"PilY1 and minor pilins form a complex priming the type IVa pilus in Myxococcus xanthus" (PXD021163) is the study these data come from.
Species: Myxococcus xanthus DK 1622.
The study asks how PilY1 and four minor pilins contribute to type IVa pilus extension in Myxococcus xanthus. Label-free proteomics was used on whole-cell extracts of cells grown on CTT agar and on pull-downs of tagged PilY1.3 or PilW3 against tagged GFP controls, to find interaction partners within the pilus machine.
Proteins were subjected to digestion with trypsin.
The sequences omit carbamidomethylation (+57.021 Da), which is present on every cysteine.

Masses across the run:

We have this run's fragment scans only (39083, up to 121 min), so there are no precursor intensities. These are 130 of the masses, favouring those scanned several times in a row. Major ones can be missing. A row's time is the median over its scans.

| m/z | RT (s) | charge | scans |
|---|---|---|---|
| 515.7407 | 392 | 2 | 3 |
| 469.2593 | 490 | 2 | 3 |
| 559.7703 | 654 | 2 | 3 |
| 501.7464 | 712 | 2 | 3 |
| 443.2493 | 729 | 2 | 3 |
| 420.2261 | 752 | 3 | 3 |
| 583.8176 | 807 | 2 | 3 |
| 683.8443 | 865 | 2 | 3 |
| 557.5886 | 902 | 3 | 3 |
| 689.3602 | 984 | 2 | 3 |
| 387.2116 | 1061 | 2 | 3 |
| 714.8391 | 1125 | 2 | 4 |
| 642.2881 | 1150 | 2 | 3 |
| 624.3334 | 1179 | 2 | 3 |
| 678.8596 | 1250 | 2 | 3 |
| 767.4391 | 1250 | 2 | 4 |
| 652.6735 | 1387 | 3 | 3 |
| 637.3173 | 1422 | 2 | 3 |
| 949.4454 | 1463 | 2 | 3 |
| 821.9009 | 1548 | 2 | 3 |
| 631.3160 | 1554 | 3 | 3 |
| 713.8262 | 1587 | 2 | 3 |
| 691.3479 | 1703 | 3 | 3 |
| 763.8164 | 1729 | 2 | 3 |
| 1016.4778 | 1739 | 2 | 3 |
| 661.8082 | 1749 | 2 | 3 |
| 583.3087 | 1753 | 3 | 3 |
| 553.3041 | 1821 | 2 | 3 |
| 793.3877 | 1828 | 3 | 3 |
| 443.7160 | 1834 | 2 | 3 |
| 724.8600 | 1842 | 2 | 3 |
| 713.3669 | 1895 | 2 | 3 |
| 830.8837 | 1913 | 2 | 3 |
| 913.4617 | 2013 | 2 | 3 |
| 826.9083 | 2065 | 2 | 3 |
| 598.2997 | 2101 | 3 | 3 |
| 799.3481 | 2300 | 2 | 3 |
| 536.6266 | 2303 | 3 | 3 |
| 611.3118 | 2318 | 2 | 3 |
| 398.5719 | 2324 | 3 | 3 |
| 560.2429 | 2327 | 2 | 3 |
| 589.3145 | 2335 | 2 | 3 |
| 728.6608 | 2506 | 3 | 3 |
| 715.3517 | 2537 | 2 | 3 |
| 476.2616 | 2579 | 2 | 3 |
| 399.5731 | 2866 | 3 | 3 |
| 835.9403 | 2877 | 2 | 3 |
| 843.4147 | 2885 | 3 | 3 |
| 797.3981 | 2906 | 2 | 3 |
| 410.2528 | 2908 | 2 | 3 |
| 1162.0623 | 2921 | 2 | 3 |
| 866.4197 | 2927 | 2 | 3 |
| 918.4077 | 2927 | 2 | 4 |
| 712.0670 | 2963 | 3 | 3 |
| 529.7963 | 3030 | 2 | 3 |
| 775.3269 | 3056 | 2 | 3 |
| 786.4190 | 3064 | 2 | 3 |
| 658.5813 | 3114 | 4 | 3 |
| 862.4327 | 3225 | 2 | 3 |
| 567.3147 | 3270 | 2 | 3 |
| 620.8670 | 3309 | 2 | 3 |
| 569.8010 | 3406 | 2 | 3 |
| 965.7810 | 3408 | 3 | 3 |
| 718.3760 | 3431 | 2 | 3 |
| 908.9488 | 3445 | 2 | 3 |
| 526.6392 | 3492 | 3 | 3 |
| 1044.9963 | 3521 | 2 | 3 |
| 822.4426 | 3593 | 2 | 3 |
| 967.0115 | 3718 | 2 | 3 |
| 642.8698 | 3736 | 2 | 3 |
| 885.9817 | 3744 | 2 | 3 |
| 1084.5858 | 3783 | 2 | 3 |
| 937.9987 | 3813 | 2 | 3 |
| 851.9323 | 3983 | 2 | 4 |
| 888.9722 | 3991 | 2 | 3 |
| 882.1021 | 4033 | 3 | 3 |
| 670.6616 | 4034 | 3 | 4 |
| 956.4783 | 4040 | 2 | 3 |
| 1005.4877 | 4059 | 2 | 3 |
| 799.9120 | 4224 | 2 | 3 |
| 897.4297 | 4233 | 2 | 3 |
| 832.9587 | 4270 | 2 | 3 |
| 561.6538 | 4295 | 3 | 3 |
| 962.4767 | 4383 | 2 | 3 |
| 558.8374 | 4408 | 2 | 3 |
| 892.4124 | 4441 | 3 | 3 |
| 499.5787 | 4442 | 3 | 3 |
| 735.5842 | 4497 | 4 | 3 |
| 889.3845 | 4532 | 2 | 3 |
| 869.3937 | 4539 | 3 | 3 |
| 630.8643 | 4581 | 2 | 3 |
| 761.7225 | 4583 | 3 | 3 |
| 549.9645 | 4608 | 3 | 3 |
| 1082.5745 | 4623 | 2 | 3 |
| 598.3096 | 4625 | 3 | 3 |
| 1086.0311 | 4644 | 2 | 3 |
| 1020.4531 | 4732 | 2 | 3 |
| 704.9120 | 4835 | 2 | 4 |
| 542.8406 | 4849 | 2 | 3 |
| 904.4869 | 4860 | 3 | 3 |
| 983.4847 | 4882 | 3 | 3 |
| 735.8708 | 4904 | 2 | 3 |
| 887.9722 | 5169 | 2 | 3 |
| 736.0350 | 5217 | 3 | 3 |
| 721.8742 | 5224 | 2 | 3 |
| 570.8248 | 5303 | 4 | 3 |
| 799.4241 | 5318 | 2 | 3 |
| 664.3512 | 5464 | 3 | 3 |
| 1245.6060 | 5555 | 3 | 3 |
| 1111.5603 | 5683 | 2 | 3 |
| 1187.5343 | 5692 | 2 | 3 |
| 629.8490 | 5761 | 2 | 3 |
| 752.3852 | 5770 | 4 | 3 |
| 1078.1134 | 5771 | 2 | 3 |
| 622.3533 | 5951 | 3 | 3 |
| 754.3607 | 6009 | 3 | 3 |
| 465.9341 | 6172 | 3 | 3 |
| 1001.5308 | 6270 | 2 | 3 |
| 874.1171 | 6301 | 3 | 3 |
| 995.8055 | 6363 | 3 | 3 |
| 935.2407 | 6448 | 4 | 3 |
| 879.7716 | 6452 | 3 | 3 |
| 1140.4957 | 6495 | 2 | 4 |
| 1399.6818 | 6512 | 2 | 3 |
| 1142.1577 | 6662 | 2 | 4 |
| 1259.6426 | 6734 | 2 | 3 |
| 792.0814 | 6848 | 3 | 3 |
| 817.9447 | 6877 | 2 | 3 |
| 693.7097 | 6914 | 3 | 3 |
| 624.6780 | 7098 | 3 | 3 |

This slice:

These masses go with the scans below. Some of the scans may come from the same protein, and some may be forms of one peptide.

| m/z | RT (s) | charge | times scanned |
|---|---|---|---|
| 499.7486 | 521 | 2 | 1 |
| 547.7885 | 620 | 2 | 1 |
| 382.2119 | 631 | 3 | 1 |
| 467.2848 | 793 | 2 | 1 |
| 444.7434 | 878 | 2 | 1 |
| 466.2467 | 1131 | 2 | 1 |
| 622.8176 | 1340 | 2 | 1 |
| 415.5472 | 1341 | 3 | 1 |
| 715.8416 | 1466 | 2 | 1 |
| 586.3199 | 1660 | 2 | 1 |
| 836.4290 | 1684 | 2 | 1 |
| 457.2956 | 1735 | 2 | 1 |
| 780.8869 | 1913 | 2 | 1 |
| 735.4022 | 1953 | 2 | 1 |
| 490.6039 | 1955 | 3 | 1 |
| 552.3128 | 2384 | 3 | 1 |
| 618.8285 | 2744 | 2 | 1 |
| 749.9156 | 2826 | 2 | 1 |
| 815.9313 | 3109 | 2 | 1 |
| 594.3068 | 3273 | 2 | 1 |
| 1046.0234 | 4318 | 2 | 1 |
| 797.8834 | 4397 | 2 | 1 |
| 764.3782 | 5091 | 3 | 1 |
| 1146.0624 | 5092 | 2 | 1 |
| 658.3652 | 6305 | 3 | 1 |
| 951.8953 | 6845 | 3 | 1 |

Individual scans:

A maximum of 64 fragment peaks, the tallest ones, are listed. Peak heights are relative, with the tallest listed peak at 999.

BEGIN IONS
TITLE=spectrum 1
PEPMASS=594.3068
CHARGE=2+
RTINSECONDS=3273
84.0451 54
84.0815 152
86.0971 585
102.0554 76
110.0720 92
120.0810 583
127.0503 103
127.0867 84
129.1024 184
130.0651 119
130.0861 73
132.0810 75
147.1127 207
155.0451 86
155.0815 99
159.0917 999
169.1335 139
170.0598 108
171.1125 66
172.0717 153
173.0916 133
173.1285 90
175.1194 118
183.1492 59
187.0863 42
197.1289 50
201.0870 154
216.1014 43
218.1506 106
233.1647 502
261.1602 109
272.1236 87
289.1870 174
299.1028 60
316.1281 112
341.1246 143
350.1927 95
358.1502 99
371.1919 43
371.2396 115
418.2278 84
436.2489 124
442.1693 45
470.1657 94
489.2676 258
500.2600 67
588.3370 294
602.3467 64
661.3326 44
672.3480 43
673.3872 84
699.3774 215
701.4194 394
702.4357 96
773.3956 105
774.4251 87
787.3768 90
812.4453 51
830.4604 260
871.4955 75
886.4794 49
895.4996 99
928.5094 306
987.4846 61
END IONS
Ion assignments: {"imm E-H2O": 84.05, "imm K-NH3": 84.08, "imm L/I": 86.10, "imm E": 102.06, "y1-H2O+": 129.10, "y1-NH3+": 130.09, "y1+": 147.11, "b2-NH3+": 155.05, "imm W": 159.09, "int. VA": 171.11, "b2+": 172.07, "int. AE-CO": 173.09, "int. AE": 201.09, "y2+": 218.15, "int. AEA": 272.12, "y3+": 289.19, "int. WE": 316.13, "b3-NH3+": 341.12, "b3+": 358.15, "int. VAEA": 371.19, "y4+": 418.23, "b4-NH3+": 470.17, "y5+": 489.27, "y9-NH3++": 500.26, "y6+": 588.34, "y7+": 701.42, "y8-H2O+": 812.45, "y8+": 830.46}
Possible peptides:
  GNWELVAEAAK (confident)

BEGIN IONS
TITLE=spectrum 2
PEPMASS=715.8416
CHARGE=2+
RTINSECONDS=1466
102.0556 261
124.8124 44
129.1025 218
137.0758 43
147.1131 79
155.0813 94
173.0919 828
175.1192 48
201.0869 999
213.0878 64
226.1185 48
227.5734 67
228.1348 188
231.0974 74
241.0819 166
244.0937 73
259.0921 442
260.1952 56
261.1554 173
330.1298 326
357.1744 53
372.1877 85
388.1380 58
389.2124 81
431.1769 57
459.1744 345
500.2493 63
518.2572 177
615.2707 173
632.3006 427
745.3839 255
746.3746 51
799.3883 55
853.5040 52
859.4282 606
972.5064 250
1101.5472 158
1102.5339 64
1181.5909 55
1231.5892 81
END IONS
Ion assignments: {"imm E": 102.06, "y1-H2O+": 129.10, "y1+": 147.11, "a2+": 173.09, "b2+": 201.09, "int. IN": 228.13, "int. EE-CO": 231.10, "int. EE-H2O": 241.08, "int. NE": 244.09, "int. EE": 259.09, "y2+": 261.16, "b3+": 330.13, "int. EIN": 357.17, "y3-NH3+": 372.19, "int. EEE": 388.14, "y3+": 389.21, "a4+": 431.18, "b4+": 459.17, "y4-H2O+": 500.25, "y4+": 518.26, "y5-NH3+": 615.27, "y5+": 632.30, "y6+": 745.38, "b7+": 799.39, "y7+": 859.43, "y8+": 972.51, "y9+": 1101.55}
Possible peptides:
  AEEEININEQNK (confident)

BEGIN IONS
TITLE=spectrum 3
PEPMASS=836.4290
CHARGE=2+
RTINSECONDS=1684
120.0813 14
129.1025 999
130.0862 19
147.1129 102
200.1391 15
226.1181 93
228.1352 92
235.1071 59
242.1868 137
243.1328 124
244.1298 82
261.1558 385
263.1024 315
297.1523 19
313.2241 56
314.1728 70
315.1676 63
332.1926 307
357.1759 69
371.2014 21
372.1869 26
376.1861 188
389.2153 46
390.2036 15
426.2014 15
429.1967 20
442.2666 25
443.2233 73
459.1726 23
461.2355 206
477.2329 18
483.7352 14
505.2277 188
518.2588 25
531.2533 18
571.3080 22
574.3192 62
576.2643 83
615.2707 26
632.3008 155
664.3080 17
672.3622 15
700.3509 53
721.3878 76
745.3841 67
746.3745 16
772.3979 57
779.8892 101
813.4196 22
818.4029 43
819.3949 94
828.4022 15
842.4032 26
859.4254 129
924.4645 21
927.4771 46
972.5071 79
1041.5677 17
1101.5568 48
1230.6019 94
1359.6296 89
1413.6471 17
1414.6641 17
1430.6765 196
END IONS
Relative to scan 2, the neutral mass is about 241.17 Da heavier. Shared peaks include that scan's y2+, y3+, y4+, y5+, y6+, y7+, y8+ and y9+. Shifted by that mass: scan 2's b2+ to 442.27 (b4+ here), b3+ to 571.31 (b5+ here), b4+ to 700.35 (b6+ here).
Ion assignments: {"y1-H2O+": 129.10, "y1-NH3+": 130.09, "y1+": 147.11, "b2+": 242.19, "y2-NH3+": 244.13, "y2+": 261.16, "b3+": 313.22, "int. EIN": 357.18, "y3-H2O+": 371.20, "y3-NH3+": 372.19, "y3+": 389.22, "b4+": 442.27, "int. AEEE": 459.17, "y4+": 518.26, "b5+": 571.31, "y5-NH3+": 615.27, "y5+": 632.30, "b6+": 700.35, "y6+": 745.38, "y13++": 779.89, "y7-NH3+": 842.40, "y7+": 859.43, "b8+": 927.48, "y8+": 972.51, "y9+": 1101.56, "y10+": 1230.60, "y11+": 1359.63, "y12-NH3+": 1413.65, "y12+": 1430.68}
Possible peptides:
  IKAEEEININEQNK (confident)

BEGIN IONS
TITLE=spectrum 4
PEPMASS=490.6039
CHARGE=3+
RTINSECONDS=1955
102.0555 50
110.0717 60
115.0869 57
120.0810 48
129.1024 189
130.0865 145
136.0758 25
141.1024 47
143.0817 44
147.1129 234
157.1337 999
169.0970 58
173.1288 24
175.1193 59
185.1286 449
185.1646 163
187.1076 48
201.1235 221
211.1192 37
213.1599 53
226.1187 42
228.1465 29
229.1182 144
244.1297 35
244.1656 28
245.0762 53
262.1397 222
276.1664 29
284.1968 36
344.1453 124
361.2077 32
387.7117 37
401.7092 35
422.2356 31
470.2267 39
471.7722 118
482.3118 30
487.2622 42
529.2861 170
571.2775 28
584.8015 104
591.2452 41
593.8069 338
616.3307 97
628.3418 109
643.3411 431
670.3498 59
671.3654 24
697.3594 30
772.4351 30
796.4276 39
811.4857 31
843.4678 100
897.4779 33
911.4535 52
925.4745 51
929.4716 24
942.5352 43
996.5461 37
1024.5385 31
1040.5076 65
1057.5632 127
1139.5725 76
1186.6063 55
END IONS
Ion assignments: {"imm E": 102.06, "y1-H2O+": 129.10, "y1-NH3+": 130.09, "y1+": 147.11, "a2+": 157.13, "int. TV-CO": 173.13, "b2+": 185.13, "int. LV-CO": 185.16, "int. TV": 201.12, "int. LV": 213.16, "int. AR": 228.15, "int. VE": 229.12, "y2-H2O+": 244.13, "int. ED": 245.08, "y2+": 262.14, "b3+": 284.20, "int. VED": 344.15, "y3+": 361.21, "y8++": 422.24, "int. PGTVD": 470.23, "y9++": 471.77, "y10++": 529.29, "y11-H2O++": 584.80, "y11++": 593.81, "y6+": 616.33, "y12++": 643.34, "y7+": 772.44, "y8+": 843.47, "y9+": 942.54, "y10+": 1057.56, "y11+": 1186.61}
Possible peptides:
  ALVEDVARPGTVDK (confident)

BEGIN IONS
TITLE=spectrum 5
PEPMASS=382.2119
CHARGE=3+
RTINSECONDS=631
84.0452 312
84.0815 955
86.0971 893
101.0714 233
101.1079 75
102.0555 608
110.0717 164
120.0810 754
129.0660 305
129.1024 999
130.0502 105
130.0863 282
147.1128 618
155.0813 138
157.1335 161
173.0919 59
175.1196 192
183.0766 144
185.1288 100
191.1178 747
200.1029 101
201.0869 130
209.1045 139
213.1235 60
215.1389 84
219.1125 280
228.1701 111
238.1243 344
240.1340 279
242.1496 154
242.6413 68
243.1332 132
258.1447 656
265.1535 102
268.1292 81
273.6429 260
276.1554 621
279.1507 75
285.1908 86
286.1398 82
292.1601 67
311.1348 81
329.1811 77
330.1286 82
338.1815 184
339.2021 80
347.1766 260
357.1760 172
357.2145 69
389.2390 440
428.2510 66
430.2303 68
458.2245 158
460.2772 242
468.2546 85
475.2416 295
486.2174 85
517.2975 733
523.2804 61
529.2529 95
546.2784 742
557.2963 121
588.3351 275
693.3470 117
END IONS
Ion assignments: {"imm E-H2O": 84.05, "imm K-NH3": 84.08, "imm L/I": 86.10, "imm K": 101.11, "imm E": 102.06, "y1-H2O+": 129.10, "y1-NH3+": 130.09, "y1+": 147.11, "int. AGA": 200.10, "b2+": 228.17, "int. GAI": 242.15, "y2-H2O+": 258.14, "y2+": 276.16, "b5++": 279.15, "int. KEA": 329.18, "int. EAE": 330.13, "b3-H2O+": 339.20, "b3+": 357.21, "y3+": 389.24, "b4+": 428.25, "int. KEAE": 458.22, "y4+": 460.28, "y5+": 517.30, "y10++": 523.28, "b5+": 557.30, "y6+": 588.34}
Possible peptides:
  VKEAEAGAIEK (confident)

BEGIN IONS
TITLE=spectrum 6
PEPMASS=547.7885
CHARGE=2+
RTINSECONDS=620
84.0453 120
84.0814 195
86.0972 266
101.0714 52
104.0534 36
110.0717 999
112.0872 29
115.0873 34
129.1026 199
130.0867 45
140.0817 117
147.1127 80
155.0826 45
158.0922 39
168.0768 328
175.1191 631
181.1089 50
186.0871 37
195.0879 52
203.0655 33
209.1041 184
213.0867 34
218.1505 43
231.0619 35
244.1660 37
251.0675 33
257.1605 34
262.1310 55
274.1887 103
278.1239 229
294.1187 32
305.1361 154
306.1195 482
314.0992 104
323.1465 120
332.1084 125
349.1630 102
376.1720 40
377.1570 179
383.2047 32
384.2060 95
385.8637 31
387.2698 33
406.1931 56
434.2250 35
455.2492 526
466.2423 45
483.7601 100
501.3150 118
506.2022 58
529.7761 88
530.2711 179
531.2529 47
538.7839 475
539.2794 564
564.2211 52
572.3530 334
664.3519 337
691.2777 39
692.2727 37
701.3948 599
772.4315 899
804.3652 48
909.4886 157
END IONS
Ion assignments: {"imm E-H2O": 84.05, "imm L/I": 86.10, "a1+": 101.07, "imm H": 110.07, "imm R-NH3": 112.09, "a2+": 158.09, "b2-H2O+": 168.08, "y1+": 175.12, "int. HA-CO": 181.11, "b2+": 186.09, "int. GH": 195.09, "int. HA": 209.10, "y2-NH3+": 257.16, "y2+": 274.19, "b3-H2O+": 305.14, "b3-NH3+": 306.12, "b3+": 323.15, "b4-H2O+": 376.17, "b4-NH3+": 377.16, "y3+": 387.27, "y8++": 455.25, "y9++": 483.76, "y4+": 501.32, "b5-NH3+": 506.20, "prec-H2O++": 538.78, "prec-NH3++": 539.28, "y5+": 572.35, "b7-NH3+": 691.28, "y6+": 701.39, "y7+": 772.43, "b8-NH3+": 804.37, "y8+": 909.49}
Possible peptides:
  QGHAEANIVR (confident)

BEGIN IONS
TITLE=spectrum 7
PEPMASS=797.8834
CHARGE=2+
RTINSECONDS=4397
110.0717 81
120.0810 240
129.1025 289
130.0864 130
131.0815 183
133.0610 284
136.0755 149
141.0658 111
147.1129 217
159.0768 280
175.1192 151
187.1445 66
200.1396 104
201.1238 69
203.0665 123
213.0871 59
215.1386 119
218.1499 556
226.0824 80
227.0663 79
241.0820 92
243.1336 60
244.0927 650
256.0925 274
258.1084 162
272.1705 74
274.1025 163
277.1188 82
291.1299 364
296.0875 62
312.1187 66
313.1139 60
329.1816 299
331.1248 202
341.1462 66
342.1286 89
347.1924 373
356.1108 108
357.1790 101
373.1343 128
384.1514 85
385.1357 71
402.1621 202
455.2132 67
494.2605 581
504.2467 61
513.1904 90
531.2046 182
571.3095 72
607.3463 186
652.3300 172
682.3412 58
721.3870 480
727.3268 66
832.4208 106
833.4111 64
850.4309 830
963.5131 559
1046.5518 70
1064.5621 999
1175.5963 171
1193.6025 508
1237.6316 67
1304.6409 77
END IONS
Ion assignments: {"imm F": 120.08, "y1-H2O+": 129.10, "y1-NH3+": 130.09, "a2+": 131.08, "b2-H2O+": 141.07, "y1+": 147.11, "b2+": 159.08, "int. TL-CO": 187.14, "y2-H2O+": 200.14, "y2-NH3+": 201.12, "int. SD": 203.07, "int. TL": 215.14, "y2+": 218.15, "int. LE": 243.13, "int. DQ": 244.09, "b3-H2O+": 256.09, "int. QE": 258.11, "b3+": 274.10, "int. FE": 277.12, "int. SDQ-H2O": 313.11, "y3-H2O+": 329.18, "int. SDQ": 331.12, "y3+": 347.19, "int. LEN": 357.18, "int. DQE": 373.13, "b4-H2O+": 384.15, "b4-NH3+": 385.14, "b4+": 402.16, "y4+": 494.26, "int. ENLF": 504.25, "b5-H2O+": 513.19, "b5+": 531.20, "y5+": 607.35, "y11-H2O++": 652.33, "y6+": 721.39, "b7-H2O+": 727.33, "y7-H2O+": 832.42, "y7-NH3+": 833.41, "y7+": 850.43, "y8+": 963.51, "y9-H2O+": 1046.55, "y9+": 1064.56, "y10-H2O+": 1175.60, "y10+": 1193.60, "y11-NH3+": 1304.64}
Possible peptides:
  ASDQETLENLFEAK (confident)

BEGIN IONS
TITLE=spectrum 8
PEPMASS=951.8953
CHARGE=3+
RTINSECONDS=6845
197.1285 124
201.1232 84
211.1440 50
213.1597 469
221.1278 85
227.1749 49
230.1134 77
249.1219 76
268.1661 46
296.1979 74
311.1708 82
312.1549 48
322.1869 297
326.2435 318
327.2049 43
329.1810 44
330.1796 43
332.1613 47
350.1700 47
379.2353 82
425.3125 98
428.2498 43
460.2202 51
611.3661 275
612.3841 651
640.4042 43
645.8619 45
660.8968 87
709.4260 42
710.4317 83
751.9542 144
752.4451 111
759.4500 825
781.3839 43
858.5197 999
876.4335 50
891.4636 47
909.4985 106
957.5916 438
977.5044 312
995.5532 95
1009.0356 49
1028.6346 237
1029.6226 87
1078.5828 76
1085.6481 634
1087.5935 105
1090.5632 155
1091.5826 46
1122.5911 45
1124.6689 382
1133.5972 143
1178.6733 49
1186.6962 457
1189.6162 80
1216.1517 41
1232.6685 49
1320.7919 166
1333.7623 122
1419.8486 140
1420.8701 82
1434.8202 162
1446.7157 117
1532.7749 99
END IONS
Ion assignments: {"int. PV": 197.13, "int. VT": 201.12, "int. PI": 211.14, "b2+": 213.16, "int. TF-CO": 221.13, "int. LI": 227.17, "int. TGA": 230.11, "int. TF": 249.12, "int. PVV": 296.20, "int. NTL-H2O": 311.17, "b3+": 326.24, "int. IVN": 327.20, "int. NTL": 329.18, "int. TFT-H2O": 332.16, "int. TFT": 350.17, "b4+": 425.31, "int. IVNT": 428.25, "b11++": 611.37, "y5+": 612.38, "b6+": 640.40, "b12++": 660.90, "b13++": 710.43, "b14-H2O++": 751.95, "b14-NH3++": 752.45, "y6+": 759.45, "y7+": 858.52, "y8+": 957.59, "y9+": 1028.63, "y10+": 1085.65, "b10+": 1124.67, "y11+": 1186.70, "b12+": 1320.79, "y12+": 1333.76, "b13+": 1419.85, "y13+": 1434.82}
Possible peptides:
  VLIVNTLKNEPVVTFTGAVVFPIINR (confident)

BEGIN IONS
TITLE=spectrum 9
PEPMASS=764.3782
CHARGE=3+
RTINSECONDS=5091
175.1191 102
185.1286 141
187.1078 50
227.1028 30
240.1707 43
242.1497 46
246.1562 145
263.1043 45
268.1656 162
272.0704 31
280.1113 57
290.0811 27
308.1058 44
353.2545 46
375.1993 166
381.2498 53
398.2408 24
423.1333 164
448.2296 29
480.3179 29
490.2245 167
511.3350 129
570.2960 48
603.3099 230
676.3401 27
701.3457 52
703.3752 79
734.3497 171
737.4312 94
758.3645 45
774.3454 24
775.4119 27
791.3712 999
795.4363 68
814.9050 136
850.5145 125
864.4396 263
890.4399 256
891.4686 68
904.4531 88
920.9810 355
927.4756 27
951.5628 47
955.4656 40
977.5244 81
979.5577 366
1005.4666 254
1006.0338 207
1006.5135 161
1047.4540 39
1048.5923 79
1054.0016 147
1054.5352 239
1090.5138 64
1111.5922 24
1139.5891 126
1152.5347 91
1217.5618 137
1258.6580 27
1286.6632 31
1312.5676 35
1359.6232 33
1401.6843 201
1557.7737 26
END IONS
Ion assignments: {"y1+": 175.12, "b2+": 185.13, "int. PE": 227.10, "b3+": 242.15, "y2+": 246.16, "int. FD": 263.10, "int. EC-H2O": 272.07, "int. CF-CO": 280.11, "int. EC": 290.08, "int. CF": 308.11, "y3+": 375.20, "int. CFD": 423.13, "y4+": 490.22, "b5+": 511.34, "b10++": 570.30, "y5+": 603.31, "b12++": 701.35, "y6+": 734.35, "b7+": 737.43, "y7-NH3+": 774.35, "y7+": 791.37, "b8+": 850.51, "y8+": 890.44, "a9+": 951.56, "b9+": 979.56, "y9+": 1005.47, "y18++": 1054.00, "a10+": 1111.59, "b10+": 1139.59, "y10+": 1152.53, "a11+": 1258.66, "b11+": 1286.66, "y11+": 1312.57, "b12+": 1401.68, "b14+": 1557.77}
Possible peptides:
  AIGLRPELECFDVGMIDEAR (confident)

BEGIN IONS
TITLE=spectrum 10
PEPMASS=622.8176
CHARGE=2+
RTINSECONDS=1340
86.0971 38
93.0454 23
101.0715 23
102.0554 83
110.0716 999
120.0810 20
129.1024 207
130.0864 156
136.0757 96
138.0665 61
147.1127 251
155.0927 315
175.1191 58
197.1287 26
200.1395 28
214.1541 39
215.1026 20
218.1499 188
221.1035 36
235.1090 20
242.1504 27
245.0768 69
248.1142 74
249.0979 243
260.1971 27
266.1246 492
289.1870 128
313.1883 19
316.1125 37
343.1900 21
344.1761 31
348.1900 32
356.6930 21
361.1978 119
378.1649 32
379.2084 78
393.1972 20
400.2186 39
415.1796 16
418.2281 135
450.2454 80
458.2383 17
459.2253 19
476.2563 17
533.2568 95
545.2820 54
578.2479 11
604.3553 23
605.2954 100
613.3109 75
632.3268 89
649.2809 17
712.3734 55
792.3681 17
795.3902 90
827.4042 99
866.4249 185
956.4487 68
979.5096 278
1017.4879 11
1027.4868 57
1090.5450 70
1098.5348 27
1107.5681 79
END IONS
Ion assignments: {"imm L/I": 86.10, "imm Q": 101.07, "imm E": 102.06, "imm H": 110.07, "y1-H2O+": 129.10, "y1-NH3+": 130.09, "imm Y": 136.08, "y1+": 147.11, "y2-H2O+": 200.14, "int. QL-CO": 214.15, "int. VD": 215.10, "y2+": 218.15, "int. AY": 235.11, "int. QL": 242.15, "int. DE": 245.08, "b2-H2O+": 248.11, "b2-NH3+": 249.10, "b2+": 266.12, "y3+": 289.19, "int. QLA": 313.19, "int. DEA": 316.11, "int. LAY": 348.19, "b6++": 356.69, "b3-H2O+": 361.20, "int. YVD": 378.16, "b3+": 379.21, "y4-H2O+": 400.22, "int. VDEA": 415.18, "y4+": 418.23, "b4+": 450.25, "y5+": 533.26, "y10-H2O++": 545.28, "b5+": 613.31, "y6+": 632.33, "b6+": 712.37, "y7+": 795.39, "b7+": 827.40, "y8+": 866.42, "b8+": 956.45, "y9+": 979.51, "b9+": 1027.49, "y10-NH3+": 1090.55, "y10+": 1107.57}
Possible peptides:
  HQLAYVDEAAK (confident)

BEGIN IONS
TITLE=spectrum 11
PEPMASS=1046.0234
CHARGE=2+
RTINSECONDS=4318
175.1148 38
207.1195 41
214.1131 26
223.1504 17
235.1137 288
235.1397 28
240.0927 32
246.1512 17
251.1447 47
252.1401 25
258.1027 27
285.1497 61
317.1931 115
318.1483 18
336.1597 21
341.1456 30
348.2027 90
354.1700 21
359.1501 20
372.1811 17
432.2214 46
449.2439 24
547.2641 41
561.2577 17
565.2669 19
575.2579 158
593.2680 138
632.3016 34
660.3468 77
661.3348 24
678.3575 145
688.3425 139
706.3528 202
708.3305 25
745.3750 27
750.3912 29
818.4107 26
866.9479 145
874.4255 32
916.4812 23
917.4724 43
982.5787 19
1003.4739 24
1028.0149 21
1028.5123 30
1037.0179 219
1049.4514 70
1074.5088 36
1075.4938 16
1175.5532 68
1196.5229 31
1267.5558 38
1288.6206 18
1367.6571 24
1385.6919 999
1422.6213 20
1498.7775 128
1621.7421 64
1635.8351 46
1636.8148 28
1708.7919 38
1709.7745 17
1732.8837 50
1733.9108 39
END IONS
Ion assignments: {"y3+": 317.19, "b3-H2O+": 341.15, "int. PHL": 348.20, "b3+": 359.15, "y4+": 432.22, "y5+": 561.26, "b5-H2O+": 575.26, "b5+": 593.27, "y6+": 632.30, "a6+": 678.36, "b6-H2O+": 688.34, "b6+": 706.35, "y7+": 745.38, "y15++": 818.41, "y16++": 866.95, "y8+": 874.43, "b8+": 916.48, "y17++": 917.47, "y9+": 1003.47, "prec-H2O++": 1037.02, "y10+": 1074.51, "y11+": 1175.55, "y12+": 1288.62, "y13+": 1385.69, "y14+": 1498.78, "y15+": 1635.84, "y16+": 1732.88}
Possible peptides:
  EQTPHLPITAEEIAEDAAR (confident)

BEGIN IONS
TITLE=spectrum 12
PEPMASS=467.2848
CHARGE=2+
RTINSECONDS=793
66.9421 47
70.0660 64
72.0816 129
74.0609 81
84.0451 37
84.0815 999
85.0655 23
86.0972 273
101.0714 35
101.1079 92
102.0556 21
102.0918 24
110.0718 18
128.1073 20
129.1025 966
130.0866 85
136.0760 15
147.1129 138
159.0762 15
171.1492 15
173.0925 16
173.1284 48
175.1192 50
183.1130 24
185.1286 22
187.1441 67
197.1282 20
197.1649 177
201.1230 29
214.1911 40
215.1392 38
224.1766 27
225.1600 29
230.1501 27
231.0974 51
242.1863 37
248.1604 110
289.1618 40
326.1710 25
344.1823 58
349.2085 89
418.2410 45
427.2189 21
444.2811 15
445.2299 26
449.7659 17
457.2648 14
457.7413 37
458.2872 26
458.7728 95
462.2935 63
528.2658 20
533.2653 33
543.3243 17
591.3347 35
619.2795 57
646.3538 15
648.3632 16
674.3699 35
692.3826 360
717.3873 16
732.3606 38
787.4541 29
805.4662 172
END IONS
Ion assignments: {"imm T": 74.06, "imm E-H2O": 84.05, "imm K-NH3": 84.08, "imm L/I": 86.10, "a1+": 101.11, "imm E": 102.06, "y1-H2O+": 129.10, "y1-NH3+": 130.09, "y1+": 147.11, "a2+": 214.19, "b2-H2O+": 224.18, "b2-NH3+": 225.16, "y2-H2O+": 230.15, "b2+": 242.19, "y2+": 248.16, "int. ITE-H2O": 326.17, "int. ITE": 344.18, "y3+": 349.21, "y4-H2O+": 444.28, "int. TELT": 445.23, "int. ITEL": 457.26, "prec-NH3++": 458.77, "y4+": 462.29, "y5+": 591.33, "y6-H2O+": 674.37, "y6+": 692.38, "b7+": 787.45, "y7+": 805.47}
Possible peptides:
  KITELTTK (confident)

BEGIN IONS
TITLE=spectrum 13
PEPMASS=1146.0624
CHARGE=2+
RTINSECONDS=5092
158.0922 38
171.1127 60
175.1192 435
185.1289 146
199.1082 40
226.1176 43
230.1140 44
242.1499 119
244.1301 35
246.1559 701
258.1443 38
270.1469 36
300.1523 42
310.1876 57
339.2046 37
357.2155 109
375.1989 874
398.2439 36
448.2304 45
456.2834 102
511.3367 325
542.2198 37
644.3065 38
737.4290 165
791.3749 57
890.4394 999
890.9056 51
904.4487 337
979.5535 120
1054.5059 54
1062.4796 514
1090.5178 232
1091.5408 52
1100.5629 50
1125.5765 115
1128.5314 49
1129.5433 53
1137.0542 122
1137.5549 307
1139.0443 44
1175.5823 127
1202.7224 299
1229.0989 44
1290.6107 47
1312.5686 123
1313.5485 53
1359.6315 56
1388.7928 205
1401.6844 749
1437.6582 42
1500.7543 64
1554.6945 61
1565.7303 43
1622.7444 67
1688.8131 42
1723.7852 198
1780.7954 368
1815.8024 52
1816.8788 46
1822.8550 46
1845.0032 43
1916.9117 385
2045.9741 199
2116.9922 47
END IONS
The same neutral mass as scan 9, in a different charge state and at about the same time. Shared peaks include scan 9's b9+, b12+, y1+, y2+, y3+, y7+, y8+ and y11+.
Ion assignments: {"y1-NH3+": 158.09, "int. IG": 171.11, "y1+": 175.12, "b2+": 185.13, "b3+": 242.15, "y2+": 246.16, "y3+": 375.20, "b5+": 511.34, "b7+": 737.43, "y7+": 791.37, "y8+": 890.44, "y15++": 890.91, "b9+": 979.55, "prec-H2O++": 1137.05, "prec-NH3++": 1137.55, "y11+": 1312.57, "b12+": 1401.68, "b13+": 1500.75, "y13+": 1554.69, "b15+": 1688.81, "y15+": 1780.80, "b17+": 1916.91, "b18+": 2045.97, "b19+": 2116.99}
Possible peptides:
  AIGLRPELECFDVGMIDEAR (confident)

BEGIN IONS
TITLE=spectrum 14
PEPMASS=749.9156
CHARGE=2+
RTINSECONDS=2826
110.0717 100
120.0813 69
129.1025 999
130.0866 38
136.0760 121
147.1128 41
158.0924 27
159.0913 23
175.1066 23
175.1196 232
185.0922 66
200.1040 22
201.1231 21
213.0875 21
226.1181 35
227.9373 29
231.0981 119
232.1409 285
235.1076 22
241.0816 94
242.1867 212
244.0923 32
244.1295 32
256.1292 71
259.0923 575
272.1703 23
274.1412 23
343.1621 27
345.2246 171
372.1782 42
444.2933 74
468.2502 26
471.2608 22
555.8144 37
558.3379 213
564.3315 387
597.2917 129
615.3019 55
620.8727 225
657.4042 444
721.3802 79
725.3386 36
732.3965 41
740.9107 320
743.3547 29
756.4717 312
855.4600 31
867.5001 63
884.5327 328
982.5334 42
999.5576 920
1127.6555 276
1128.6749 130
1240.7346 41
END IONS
Ion assignments: {"y1-NH3+": 158.09, "y1+": 175.12, "a2+": 231.10, "y2+": 232.14, "b2-H2O+": 241.08, "int. IK": 242.19, "int. DQ": 244.09, "int. KD": 244.13, "b2+": 259.09, "int. DQV": 343.16, "y3+": 345.22, "b3+": 372.18, "y4+": 444.29, "y10-NH3++": 555.81, "y5+": 558.34, "y10++": 564.33, "b5-H2O+": 597.29, "b5+": 615.30, "y11++": 620.87, "y6+": 657.40, "prec-H2O++": 740.91, "b6+": 743.35, "y7+": 756.47, "y8-NH3+": 867.50, "y8+": 884.53, "y9-NH3+": 982.53, "y9+": 999.56, "y10+": 1127.66, "y11+": 1240.73}
Possible peptides:
  EEIKDQVVNVIGR (confident)

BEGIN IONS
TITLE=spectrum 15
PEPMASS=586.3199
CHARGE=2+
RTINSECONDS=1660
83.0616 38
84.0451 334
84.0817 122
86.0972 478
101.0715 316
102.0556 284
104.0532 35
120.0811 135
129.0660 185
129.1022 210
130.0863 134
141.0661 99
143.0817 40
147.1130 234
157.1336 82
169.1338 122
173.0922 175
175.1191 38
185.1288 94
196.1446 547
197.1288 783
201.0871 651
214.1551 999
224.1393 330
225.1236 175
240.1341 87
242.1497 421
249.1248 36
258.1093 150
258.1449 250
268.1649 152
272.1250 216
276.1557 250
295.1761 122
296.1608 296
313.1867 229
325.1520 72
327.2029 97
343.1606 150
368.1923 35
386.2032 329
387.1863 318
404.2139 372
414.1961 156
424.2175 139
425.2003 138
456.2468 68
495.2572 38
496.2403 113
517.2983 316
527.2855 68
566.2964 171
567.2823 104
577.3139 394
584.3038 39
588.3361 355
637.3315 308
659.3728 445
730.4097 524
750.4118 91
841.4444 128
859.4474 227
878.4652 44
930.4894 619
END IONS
Ion assignments: {"imm E-H2O": 84.05, "imm K-NH3": 84.08, "imm L/I": 86.10, "a1+": 101.07, "imm E": 102.06, "y1-H2O+": 129.10, "y1-NH3+": 130.09, "int. AA": 143.08, "y1+": 147.11, "int. LA-CO": 157.13, "int. AE-CO": 173.09, "int. LA": 185.13, "int. AE": 201.09, "a2+": 214.16, "b2-H2O+": 224.14, "b2-NH3+": 225.12, "b2+": 242.15, "int. QE": 258.11, "y2-H2O+": 258.14, "int. AEA": 272.13, "y2+": 276.16, "b3-H2O+": 295.18, "b3-NH3+": 296.16, "b3+": 313.19, "int. AAAI": 327.20, "int. AEAA": 343.16, "y3-H2O+": 386.20, "y3-NH3+": 387.19, "y3+": 404.21, "b4-H2O+": 424.22, "b4-NH3+": 425.20, "b5-H2O+": 495.26, "b5-NH3+": 496.24, "y4+": 517.30, "b6-H2O+": 566.30, "b6-NH3+": 567.28, "prec-H2O++": 577.31, "b6+": 584.30, "y5+": 588.34, "b7-H2O+": 637.33, "y6+": 659.37, "y7+": 730.41, "b8-H2O+": 750.41, "y8-H2O+": 841.44, "y8+": 859.45, "b9-H2O+": 878.47, "y9+": 930.49}
Possible peptides:
  QLAEAAAIQEK (confident)

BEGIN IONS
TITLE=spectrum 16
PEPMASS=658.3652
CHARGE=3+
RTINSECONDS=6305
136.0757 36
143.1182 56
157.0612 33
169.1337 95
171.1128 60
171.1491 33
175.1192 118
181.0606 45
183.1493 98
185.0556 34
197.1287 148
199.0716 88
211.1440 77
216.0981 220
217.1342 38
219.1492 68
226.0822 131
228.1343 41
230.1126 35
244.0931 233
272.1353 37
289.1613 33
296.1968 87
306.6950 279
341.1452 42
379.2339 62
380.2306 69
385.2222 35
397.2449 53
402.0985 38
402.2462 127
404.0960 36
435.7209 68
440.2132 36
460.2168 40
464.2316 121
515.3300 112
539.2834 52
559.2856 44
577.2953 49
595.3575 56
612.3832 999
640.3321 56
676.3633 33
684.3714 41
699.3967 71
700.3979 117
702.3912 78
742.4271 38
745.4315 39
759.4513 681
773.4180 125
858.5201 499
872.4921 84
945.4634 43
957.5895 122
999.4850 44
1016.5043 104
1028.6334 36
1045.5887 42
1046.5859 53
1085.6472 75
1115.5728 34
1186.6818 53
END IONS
Compared with scan 8, this peptide measures about 880.59 Da lighter. Recurring here: scan 8's y5+, y6+, y7+, y8+, y9+ and y10+. Shifted by that mass: that scan's b12+ to 440.21 (b4+ here).
Ion assignments: {"int. AV-CO": 143.12, "int. PV-CO": 169.13, "int. AV": 171.11, "y1+": 175.12, "int. PI-CO": 183.15, "int. PV": 197.13, "int. PI": 211.14, "a2+": 216.10, "b2-H2O+": 226.08, "int. IN": 228.13, "int. TGA": 230.11, "b2+": 244.09, "y2-NH3+": 272.14, "y2+": 289.16, "int. PVV": 296.20, "y5++": 306.70, "b3+": 341.15, "y6++": 380.23, "y3-NH3+": 385.22, "int. PVVT": 397.24, "y3+": 402.25, "b4+": 440.21, "y4+": 515.33, "b5+": 539.28, "y5-NH3+": 595.36, "y5+": 612.38, "b6+": 640.33, "y6-NH3+": 742.43, "y6+": 759.45, "y7+": 858.52, "b9+": 945.46, "y8+": 957.59, "b10-NH3+": 999.49, "b10+": 1016.50, "y9+": 1028.63, "y10+": 1085.65, "b11+": 1115.57}
Possible peptides:
  NEPVVTFTGAVVFPIINR (confident)

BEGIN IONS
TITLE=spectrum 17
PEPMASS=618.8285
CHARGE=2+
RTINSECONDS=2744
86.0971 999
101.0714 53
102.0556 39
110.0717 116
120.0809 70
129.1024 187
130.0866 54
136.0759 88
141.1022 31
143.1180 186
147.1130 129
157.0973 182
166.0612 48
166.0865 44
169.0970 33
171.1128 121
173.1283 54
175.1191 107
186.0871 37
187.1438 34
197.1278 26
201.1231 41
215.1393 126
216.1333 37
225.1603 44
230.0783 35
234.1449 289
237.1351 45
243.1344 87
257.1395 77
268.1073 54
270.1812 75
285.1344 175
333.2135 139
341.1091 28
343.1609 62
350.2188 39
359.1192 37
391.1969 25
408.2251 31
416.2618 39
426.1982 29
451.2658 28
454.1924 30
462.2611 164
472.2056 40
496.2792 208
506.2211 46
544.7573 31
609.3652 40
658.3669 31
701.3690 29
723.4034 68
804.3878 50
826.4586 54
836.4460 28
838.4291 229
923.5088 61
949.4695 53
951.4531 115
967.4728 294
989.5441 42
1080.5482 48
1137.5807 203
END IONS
Ion assignments: {"imm L/I": 86.10, "imm E": 102.06, "a2+": 129.10, "y1-NH3+": 130.09, "imm Y": 136.08, "int. GL-CO": 143.12, "y1+": 147.11, "b2+": 157.10, "int. GL": 171.11, "int. LE-CO": 215.14, "y2-H2O+": 216.13, "int. DN": 230.08, "y2+": 234.14, "int. LE": 243.13, "b3+": 270.18, "y3+": 333.21, "int. EDN-H2O": 341.11, "int. DNI": 343.16, "int. EDN": 359.12, "int. NIY": 391.20, "int. LEDN": 472.21, "y4+": 496.28, "int. DNIY": 506.22, "y5+": 609.37, "y6+": 723.40, "y7+": 838.43, "y8-H2O+": 949.47, "y8+": 967.47, "y9+": 1080.55, "y10+": 1137.58}
Possible peptides:
  VGLEDNIYVSK (confident)

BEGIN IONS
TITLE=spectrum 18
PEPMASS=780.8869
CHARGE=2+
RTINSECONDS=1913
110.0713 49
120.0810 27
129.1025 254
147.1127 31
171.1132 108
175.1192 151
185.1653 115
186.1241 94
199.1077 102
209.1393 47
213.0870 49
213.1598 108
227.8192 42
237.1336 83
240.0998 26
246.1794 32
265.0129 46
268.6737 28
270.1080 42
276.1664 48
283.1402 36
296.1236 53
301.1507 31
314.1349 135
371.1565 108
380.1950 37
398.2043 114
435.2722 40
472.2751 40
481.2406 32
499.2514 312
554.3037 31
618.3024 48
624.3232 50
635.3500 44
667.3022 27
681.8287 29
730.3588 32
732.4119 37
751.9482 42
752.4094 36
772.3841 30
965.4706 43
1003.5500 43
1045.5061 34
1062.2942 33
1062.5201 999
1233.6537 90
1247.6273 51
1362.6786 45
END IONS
Ion assignments: {"imm F": 120.08, "a2+": 171.11, "y1+": 175.12, "int. GK": 186.12, "b2+": 199.11, "int. PD": 213.09, "int. PDG": 270.11, "b3-H2O+": 296.12, "int. DGK": 301.15, "b3+": 314.13, "b4+": 371.16, "int. PDGK": 398.20, "y3+": 435.27, "b5-H2O+": 481.24, "b5+": 499.25, "y11++": 624.32, "y5+": 635.35, "y13++": 730.36, "y8+": 965.47, "y9+": 1062.52}
Possible peptides:
  TPDGKPSQDAELFR (confident)

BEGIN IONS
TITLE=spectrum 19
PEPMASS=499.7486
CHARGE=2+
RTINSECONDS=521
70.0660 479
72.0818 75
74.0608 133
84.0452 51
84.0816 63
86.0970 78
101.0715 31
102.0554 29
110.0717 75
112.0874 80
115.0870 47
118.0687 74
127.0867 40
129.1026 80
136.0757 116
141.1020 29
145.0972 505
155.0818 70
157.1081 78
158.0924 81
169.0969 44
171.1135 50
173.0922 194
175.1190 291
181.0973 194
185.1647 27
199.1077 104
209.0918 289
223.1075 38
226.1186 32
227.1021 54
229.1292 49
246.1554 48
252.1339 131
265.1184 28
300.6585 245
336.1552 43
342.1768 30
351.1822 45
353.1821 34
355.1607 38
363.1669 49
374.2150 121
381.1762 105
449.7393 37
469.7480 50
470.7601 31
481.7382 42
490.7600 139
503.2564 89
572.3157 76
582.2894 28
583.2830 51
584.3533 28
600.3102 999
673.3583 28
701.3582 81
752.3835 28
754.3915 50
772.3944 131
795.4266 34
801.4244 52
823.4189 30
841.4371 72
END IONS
Ion assignments: {"imm P": 70.07, "imm T": 74.06, "imm E-H2O": 84.05, "imm Q": 101.07, "a1+": 102.06, "imm R-NH3": 112.09, "int. PA-CO": 141.10, "int. AT-CO": 145.10, "int. AT-H2O": 155.08, "y1-H2O+": 157.11, "y1-NH3+": 158.09, "int. PA": 169.10, "int. AT": 173.09, "y1+": 175.12, "a2+": 199.11, "b2-H2O+": 209.09, "b2+": 227.10, "y2-NH3+": 229.13, "y2+": 246.16, "y4++": 252.13, "y5++": 300.66, "y6-H2O++": 342.18, "y6++": 351.18, "int. PEQ": 355.16, "y3+": 374.22, "b4-H2O+": 381.18, "y4+": 503.26, "y5-NH3+": 583.28, "y5+": 600.31, "y6+": 701.36, "y7+": 772.39}
Possible peptides:
  EPATPEQAR (confident)

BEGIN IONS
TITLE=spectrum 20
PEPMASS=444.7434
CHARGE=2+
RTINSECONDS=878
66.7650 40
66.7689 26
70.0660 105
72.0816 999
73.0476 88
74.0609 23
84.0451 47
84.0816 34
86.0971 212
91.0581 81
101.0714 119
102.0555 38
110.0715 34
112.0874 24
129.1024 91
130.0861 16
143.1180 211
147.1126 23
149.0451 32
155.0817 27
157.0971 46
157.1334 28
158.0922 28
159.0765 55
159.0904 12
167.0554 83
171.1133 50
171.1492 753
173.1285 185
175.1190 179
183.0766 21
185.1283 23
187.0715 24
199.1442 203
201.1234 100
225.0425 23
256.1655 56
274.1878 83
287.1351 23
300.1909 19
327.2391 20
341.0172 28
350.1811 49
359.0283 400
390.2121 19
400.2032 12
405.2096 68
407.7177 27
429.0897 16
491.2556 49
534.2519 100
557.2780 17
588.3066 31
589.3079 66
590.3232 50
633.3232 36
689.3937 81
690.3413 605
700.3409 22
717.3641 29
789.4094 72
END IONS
Ion assignments: {"imm V": 72.08, "imm T": 74.06, "imm E-H2O": 84.05, "imm E": 102.06, "imm R-NH3": 112.09, "int. VG-CO": 129.10, "int. VG": 157.10, "y1-NH3+": 158.09, "a2+": 171.15, "y1+": 175.12, "b2+": 199.14, "b3+": 256.17, "y2-NH3+": 287.14, "y3+": 405.21, "y4+": 534.25, "y5+": 633.32, "y6+": 690.34, "y7+": 789.41}
Possible peptides:
  VVGVETER (confident)
Apparently also in the isolation window: TVVVTGASR (2+), giving b2+ 201.12, b3+ 300.19, y4+ 390.21, y5+ 491.26, y6+ 590.32, y7+ 689.39

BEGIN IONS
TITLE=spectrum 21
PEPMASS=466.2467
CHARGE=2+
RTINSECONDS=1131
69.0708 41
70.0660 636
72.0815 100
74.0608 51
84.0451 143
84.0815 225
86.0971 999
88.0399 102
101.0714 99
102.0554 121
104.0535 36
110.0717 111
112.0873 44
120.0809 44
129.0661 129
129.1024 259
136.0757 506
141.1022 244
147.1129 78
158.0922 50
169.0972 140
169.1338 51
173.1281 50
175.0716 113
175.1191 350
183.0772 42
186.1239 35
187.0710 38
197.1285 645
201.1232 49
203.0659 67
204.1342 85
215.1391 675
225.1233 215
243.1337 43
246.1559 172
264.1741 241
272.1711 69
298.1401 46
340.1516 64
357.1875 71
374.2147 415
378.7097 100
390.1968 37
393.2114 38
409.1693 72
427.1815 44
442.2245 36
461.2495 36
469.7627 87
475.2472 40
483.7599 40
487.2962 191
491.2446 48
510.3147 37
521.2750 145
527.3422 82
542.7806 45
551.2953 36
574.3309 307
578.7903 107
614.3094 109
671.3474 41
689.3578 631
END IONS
Ion assignments: {"imm E-H2O": 84.05, "imm L/I": 86.10, "imm D": 88.04, "imm Q": 101.07, "a1+": 102.06, "imm R-NH3": 112.09, "y1-NH3+": 158.09, "int. SI-CO": 173.13, "int. DS-CO": 175.07, "y1+": 175.12, "int. SI": 201.12, "int. DS": 203.07, "a2+": 215.14, "b2-H2O+": 225.12, "b2+": 243.13, "y2+": 246.16, "b3-H2O+": 340.15, "y3-NH3+": 357.19, "y3+": 374.21, "y7-NH3++": 393.21, "b4-H2O+": 427.18, "y4+": 487.30, "y5+": 574.33, "y6-H2O+": 671.35, "y6+": 689.36}
Possible peptides:
  EIDSIQAR (confident)

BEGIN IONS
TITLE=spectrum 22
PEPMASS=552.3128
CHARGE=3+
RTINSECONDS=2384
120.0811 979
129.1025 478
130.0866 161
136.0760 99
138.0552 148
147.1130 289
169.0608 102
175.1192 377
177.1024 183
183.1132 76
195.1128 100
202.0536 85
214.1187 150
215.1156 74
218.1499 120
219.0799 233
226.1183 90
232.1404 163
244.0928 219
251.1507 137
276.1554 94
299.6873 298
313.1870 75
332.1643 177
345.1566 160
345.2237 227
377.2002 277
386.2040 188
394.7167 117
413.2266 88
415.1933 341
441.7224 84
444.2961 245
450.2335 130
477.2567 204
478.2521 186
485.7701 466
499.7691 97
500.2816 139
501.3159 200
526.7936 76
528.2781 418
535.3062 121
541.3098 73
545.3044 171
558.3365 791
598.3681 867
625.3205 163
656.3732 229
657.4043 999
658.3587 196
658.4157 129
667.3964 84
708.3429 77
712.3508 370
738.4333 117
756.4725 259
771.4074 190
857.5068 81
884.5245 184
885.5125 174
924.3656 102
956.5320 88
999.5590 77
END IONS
Compared with scan 14, the neutral mass is about 156.10 Da heavier. Shared peaks include that scan's y2+, y3+, y4+, y5+, y6+, y7+, y8+ and y9+. Shifted by that mass: that scan's b2+ to 415.19 (b3+ here), b3+ to 528.28 (b4+ here), b5+ to 771.41 (b6+ here).
Ion assignments: {"y1+": 175.12, "y2-NH3+": 215.12, "y2+": 232.14, "int. VVN": 313.19, "y3+": 345.22, "b6-H2O++": 377.20, "b6++": 386.20, "b3+": 415.19, "b7-NH3++": 441.72, "y4+": 444.30, "b7++": 450.23, "b8++": 499.77, "y9++": 500.28, "b4+": 528.28, "y5-NH3+": 541.31, "y5+": 558.34, "b5+": 656.37, "y6+": 657.40, "y7+": 756.47, "b6+": 771.41, "y8+": 884.52, "y9+": 999.56}
Possible peptides:
  REEIKDQVVNVIGR (confident)
Apparently also in the isolation window: EGGFSFTTEK (2+), giving y1+ 147.11, b3+ 244.09, y2+ 276.16, y4+ 478.25, y5+ 625.32, y6+ 712.35

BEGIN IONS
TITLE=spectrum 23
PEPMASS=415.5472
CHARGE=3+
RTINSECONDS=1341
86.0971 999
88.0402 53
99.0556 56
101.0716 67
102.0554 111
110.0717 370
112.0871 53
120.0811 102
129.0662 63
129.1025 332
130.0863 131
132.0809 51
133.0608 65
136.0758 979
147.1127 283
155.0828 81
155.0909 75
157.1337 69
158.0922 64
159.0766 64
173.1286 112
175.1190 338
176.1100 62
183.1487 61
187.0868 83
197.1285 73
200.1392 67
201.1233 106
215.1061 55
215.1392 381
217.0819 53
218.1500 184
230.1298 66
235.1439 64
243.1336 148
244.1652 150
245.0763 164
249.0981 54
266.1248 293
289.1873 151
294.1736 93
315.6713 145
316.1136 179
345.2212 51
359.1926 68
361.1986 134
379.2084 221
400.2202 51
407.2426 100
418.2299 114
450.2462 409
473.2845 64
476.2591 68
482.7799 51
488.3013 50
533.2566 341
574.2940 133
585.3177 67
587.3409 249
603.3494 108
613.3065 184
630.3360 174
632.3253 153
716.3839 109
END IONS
Same neutral mass as scan 10, in a different charge state and at about the same time. Recurring here: scan 10's b4+, b5+, y1+, y2+, y3+, y4+, y5+ and y6+.
Ion assignments: {"imm L/I": 86.10, "imm D": 88.04, "imm Q": 101.07, "imm E": 102.06, "imm H": 110.07, "y1-H2O+": 129.10, "y1-NH3+": 130.09, "imm Y": 136.08, "y1+": 147.11, "y2-H2O+": 200.14, "y2-NH3+": 201.12, "int. DE-CO": 217.08, "y2+": 218.15, "int. DE": 245.08, "b2-NH3+": 249.10, "b2+": 266.12, "y3+": 289.19, "int. DEA": 316.11, "b3-H2O+": 361.20, "b3+": 379.21, "y4-H2O+": 400.22, "y4+": 418.23, "b4+": 450.25, "y5+": 533.26, "a5+": 585.32, "b5+": 613.31, "y6+": 632.33}
Possible peptides:
  HQLAYVDEAAK (confident)

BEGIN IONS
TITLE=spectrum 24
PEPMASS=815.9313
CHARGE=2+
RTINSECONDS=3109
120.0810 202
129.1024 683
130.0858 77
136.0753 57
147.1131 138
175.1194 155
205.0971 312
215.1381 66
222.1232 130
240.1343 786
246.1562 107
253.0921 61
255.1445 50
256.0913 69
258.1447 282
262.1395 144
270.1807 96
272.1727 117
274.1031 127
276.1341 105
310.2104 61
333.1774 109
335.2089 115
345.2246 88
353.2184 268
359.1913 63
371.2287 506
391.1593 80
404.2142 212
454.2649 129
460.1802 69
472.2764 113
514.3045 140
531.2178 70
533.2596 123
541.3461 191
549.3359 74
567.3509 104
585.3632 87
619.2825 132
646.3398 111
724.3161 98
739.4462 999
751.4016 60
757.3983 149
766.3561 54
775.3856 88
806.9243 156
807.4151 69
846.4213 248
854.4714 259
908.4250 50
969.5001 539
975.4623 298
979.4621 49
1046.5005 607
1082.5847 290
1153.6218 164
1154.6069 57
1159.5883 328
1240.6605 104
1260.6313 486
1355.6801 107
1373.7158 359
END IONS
Ion assignments: {"y1-H2O+": 129.10, "y1-NH3+": 130.09, "y1+": 147.11, "int. LT": 215.14, "b2-H2O+": 240.13, "b2+": 258.14, "y2+": 262.14, "y3+": 333.18, "b3-H2O+": 353.22, "b3+": 371.23, "y4+": 404.21, "b4-H2O+": 454.26, "b4+": 472.28, "y5+": 533.26, "b5-H2O+": 567.35, "b5+": 585.36, "y6+": 646.34, "y7+": 775.39, "prec-H2O++": 806.92, "prec-NH3++": 807.42, "y8+": 846.42, "y9+": 975.46, "y10+": 1046.50, "y11+": 1159.59, "y12+": 1260.63, "y13+": 1373.72}
Possible peptides:
  EKLTLAEAELEAADK (confident)
Apparently also in the isolation window: GETTYVAAAFPSACGK (2+), giving y6+ 619.28, y7+ 766.36, y9+ 908.43, y10+ 979.46

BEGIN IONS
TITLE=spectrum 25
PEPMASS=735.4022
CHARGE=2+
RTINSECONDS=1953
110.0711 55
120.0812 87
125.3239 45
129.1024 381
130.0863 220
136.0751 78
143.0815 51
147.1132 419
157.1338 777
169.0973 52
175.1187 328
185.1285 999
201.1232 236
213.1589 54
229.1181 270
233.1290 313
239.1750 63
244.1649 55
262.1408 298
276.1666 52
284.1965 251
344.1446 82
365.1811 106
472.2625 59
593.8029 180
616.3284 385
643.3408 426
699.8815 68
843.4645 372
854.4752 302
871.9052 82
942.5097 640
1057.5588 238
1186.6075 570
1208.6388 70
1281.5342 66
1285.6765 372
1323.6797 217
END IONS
Same neutral mass as scan 4, in a different charge state and at about the same time. The peaks in common include that scan's y1+, y2+, y6+, y8+, y10+, y11+, y11++ and y12++.
Ion assignments: {"y1-H2O+": 129.10, "y1-NH3+": 130.09, "y1+": 147.11, "a2+": 157.13, "b2+": 185.13, "int. TV": 201.12, "int. LV": 213.16, "int. VE": 229.12, "y2+": 262.14, "b3+": 284.20, "int. VED": 344.14, "y11++": 593.80, "y6+": 616.33, "y12++": 643.34, "y13++": 699.88, "y8+": 843.46, "b8+": 854.48, "y10+": 1057.56, "y11+": 1186.61, "y12+": 1285.68, "b13+": 1323.68}
Possible peptides:
  ALVEDVARPGTVDK (confident)

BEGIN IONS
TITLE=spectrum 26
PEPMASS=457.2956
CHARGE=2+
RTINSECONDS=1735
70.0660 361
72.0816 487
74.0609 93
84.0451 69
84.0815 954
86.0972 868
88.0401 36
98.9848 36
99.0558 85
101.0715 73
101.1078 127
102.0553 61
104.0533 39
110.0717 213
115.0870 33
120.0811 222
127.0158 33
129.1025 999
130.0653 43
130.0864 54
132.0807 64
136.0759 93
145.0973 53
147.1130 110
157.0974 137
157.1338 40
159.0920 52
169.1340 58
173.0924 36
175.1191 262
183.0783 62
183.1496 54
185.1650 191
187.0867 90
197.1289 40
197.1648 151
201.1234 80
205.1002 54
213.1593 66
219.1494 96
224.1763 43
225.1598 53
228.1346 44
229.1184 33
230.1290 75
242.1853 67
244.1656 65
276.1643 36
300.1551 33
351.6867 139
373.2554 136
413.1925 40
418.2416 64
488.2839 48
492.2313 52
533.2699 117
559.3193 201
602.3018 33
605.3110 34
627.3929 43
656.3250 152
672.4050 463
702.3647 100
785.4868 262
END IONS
Ion assignments: {"imm V": 72.08, "imm K-NH3": 84.08, "imm L/I": 86.10, "imm D": 88.04, "a1+": 101.11, "y1+": 175.12, "b2-H2O+": 224.18, "b2-NH3+": 225.16, "b2+": 242.19, "int. IAD": 300.16, "y3+": 373.26, "y4+": 488.28, "y5+": 559.32, "y6+": 672.41, "y7+": 785.49}
Possible peptides:
  KLIADVVR (confident)

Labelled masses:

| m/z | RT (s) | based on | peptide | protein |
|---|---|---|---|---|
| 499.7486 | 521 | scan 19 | EPATPEQAR | 3-keto-5-aminohexanoate cleavage protein (Q1D466) |
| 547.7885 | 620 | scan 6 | QGHAEANIVR | Inner membrane protein YqiK (Q1D6G2) |
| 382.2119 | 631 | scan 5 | VKEAEAGAIEK | Inner membrane protein YqiK (Q1D6G2) |
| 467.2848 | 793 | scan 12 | KITELTTK | Inner membrane protein YqiK (Q1D6G2) |
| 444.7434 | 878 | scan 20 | VVGVETER | Inner membrane protein YqiK (Q1D6G2) |
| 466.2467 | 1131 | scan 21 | EIDSIQAR | Inner membrane protein YqiK (Q1D6G2) |
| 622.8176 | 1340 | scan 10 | HQLAYVDEAAK | 3-keto-5-aminohexanoate cleavage protein (Q1D466) |
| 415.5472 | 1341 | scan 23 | HQLAYVDEAAK | 3-keto-5-aminohexanoate cleavage protein (Q1D466) |
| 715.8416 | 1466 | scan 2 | AEEEININEQNK | Inner membrane protein YqiK (Q1D6G2) |
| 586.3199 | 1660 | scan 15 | QLAEAAAIQEK | Inner membrane protein YqiK (Q1D6G2) |
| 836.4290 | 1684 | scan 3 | IKAEEEININEQNK | Inner membrane protein YqiK (Q1D6G2) |
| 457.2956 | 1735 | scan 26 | KLIADVVR | Inner membrane protein YqiK (Q1D6G2) |
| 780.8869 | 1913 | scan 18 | TPDGKPSQDAELFR | 3-keto-5-aminohexanoate cleavage protein (Q1D466) |
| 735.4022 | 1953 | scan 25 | ALVEDVARPGTVDK | Inner membrane protein YqiK (Q1D6G2) |
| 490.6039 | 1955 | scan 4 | ALVEDVARPGTVDK | Inner membrane protein YqiK (Q1D6G2) |
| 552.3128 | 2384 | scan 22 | REEIKDQVVNVIGR | Inner membrane protein YqiK (Q1D6G2) |
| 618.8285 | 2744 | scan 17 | VGLEDNIYVSK | 3-keto-5-aminohexanoate cleavage protein (Q1D466) |
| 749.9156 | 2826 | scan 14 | EEIKDQVVNVIGR | Inner membrane protein YqiK (Q1D6G2) |
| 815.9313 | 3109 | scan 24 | EKLTLAEAELEAADK | Inner membrane protein YqiK (Q1D6G2) |
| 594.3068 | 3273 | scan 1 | GNWELVAEAAK | 3-keto-5-aminohexanoate cleavage protein (Q1D466) |
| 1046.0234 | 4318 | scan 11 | EQTPHLPITAEEIAEDAAR | 3-keto-5-aminohexanoate cleavage protein (Q1D466) |
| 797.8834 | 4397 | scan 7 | ASDQETLENLFEAK | Inner membrane protein YqiK (Q1D6G2) |
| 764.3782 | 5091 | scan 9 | AIGLRPELECFDVGMIDEAR | 3-keto-5-aminohexanoate cleavage protein (Q1D466) |
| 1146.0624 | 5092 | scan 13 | AIGLRPELECFDVGMIDEAR | 3-keto-5-aminohexanoate cleavage protein (Q1D466) |
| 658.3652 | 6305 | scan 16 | NEPVVTFTGAVVFPIINR | Inner membrane protein YqiK (Q1D6G2) |
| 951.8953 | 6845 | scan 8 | VLIVNTLKNEPVVTFTGAVVFPIINR | Inner membrane protein YqiK (Q1D6G2) |

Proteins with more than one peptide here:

- Scans 1, 9, 10, 11, 13, 17, 18, 19 and 23: 7 peptides of 3-keto-5-aminohexanoate cleavage protein (MXAN_4384, Q1D466). These scans cover residues 19-37, 52-65, 139-158, 210-220, 227-237, 243-253 and 261-269 of its 275 residues.
- Scans 2, 3, 4, 5, 6, 7, 8, 12, 14, 15, 16, 20, 21, 22, 24, 25 and 26: 16 peptides of Inner membrane protein YqiK (MXAN_3571, Q1D6G2). These scans cover residues 38-63, 121-134, 155-168, 204-211, 255-262, 283-296, 310-317, 349-356, 420-434, 478-498, 541-551 and 707-720 of its 722 residues.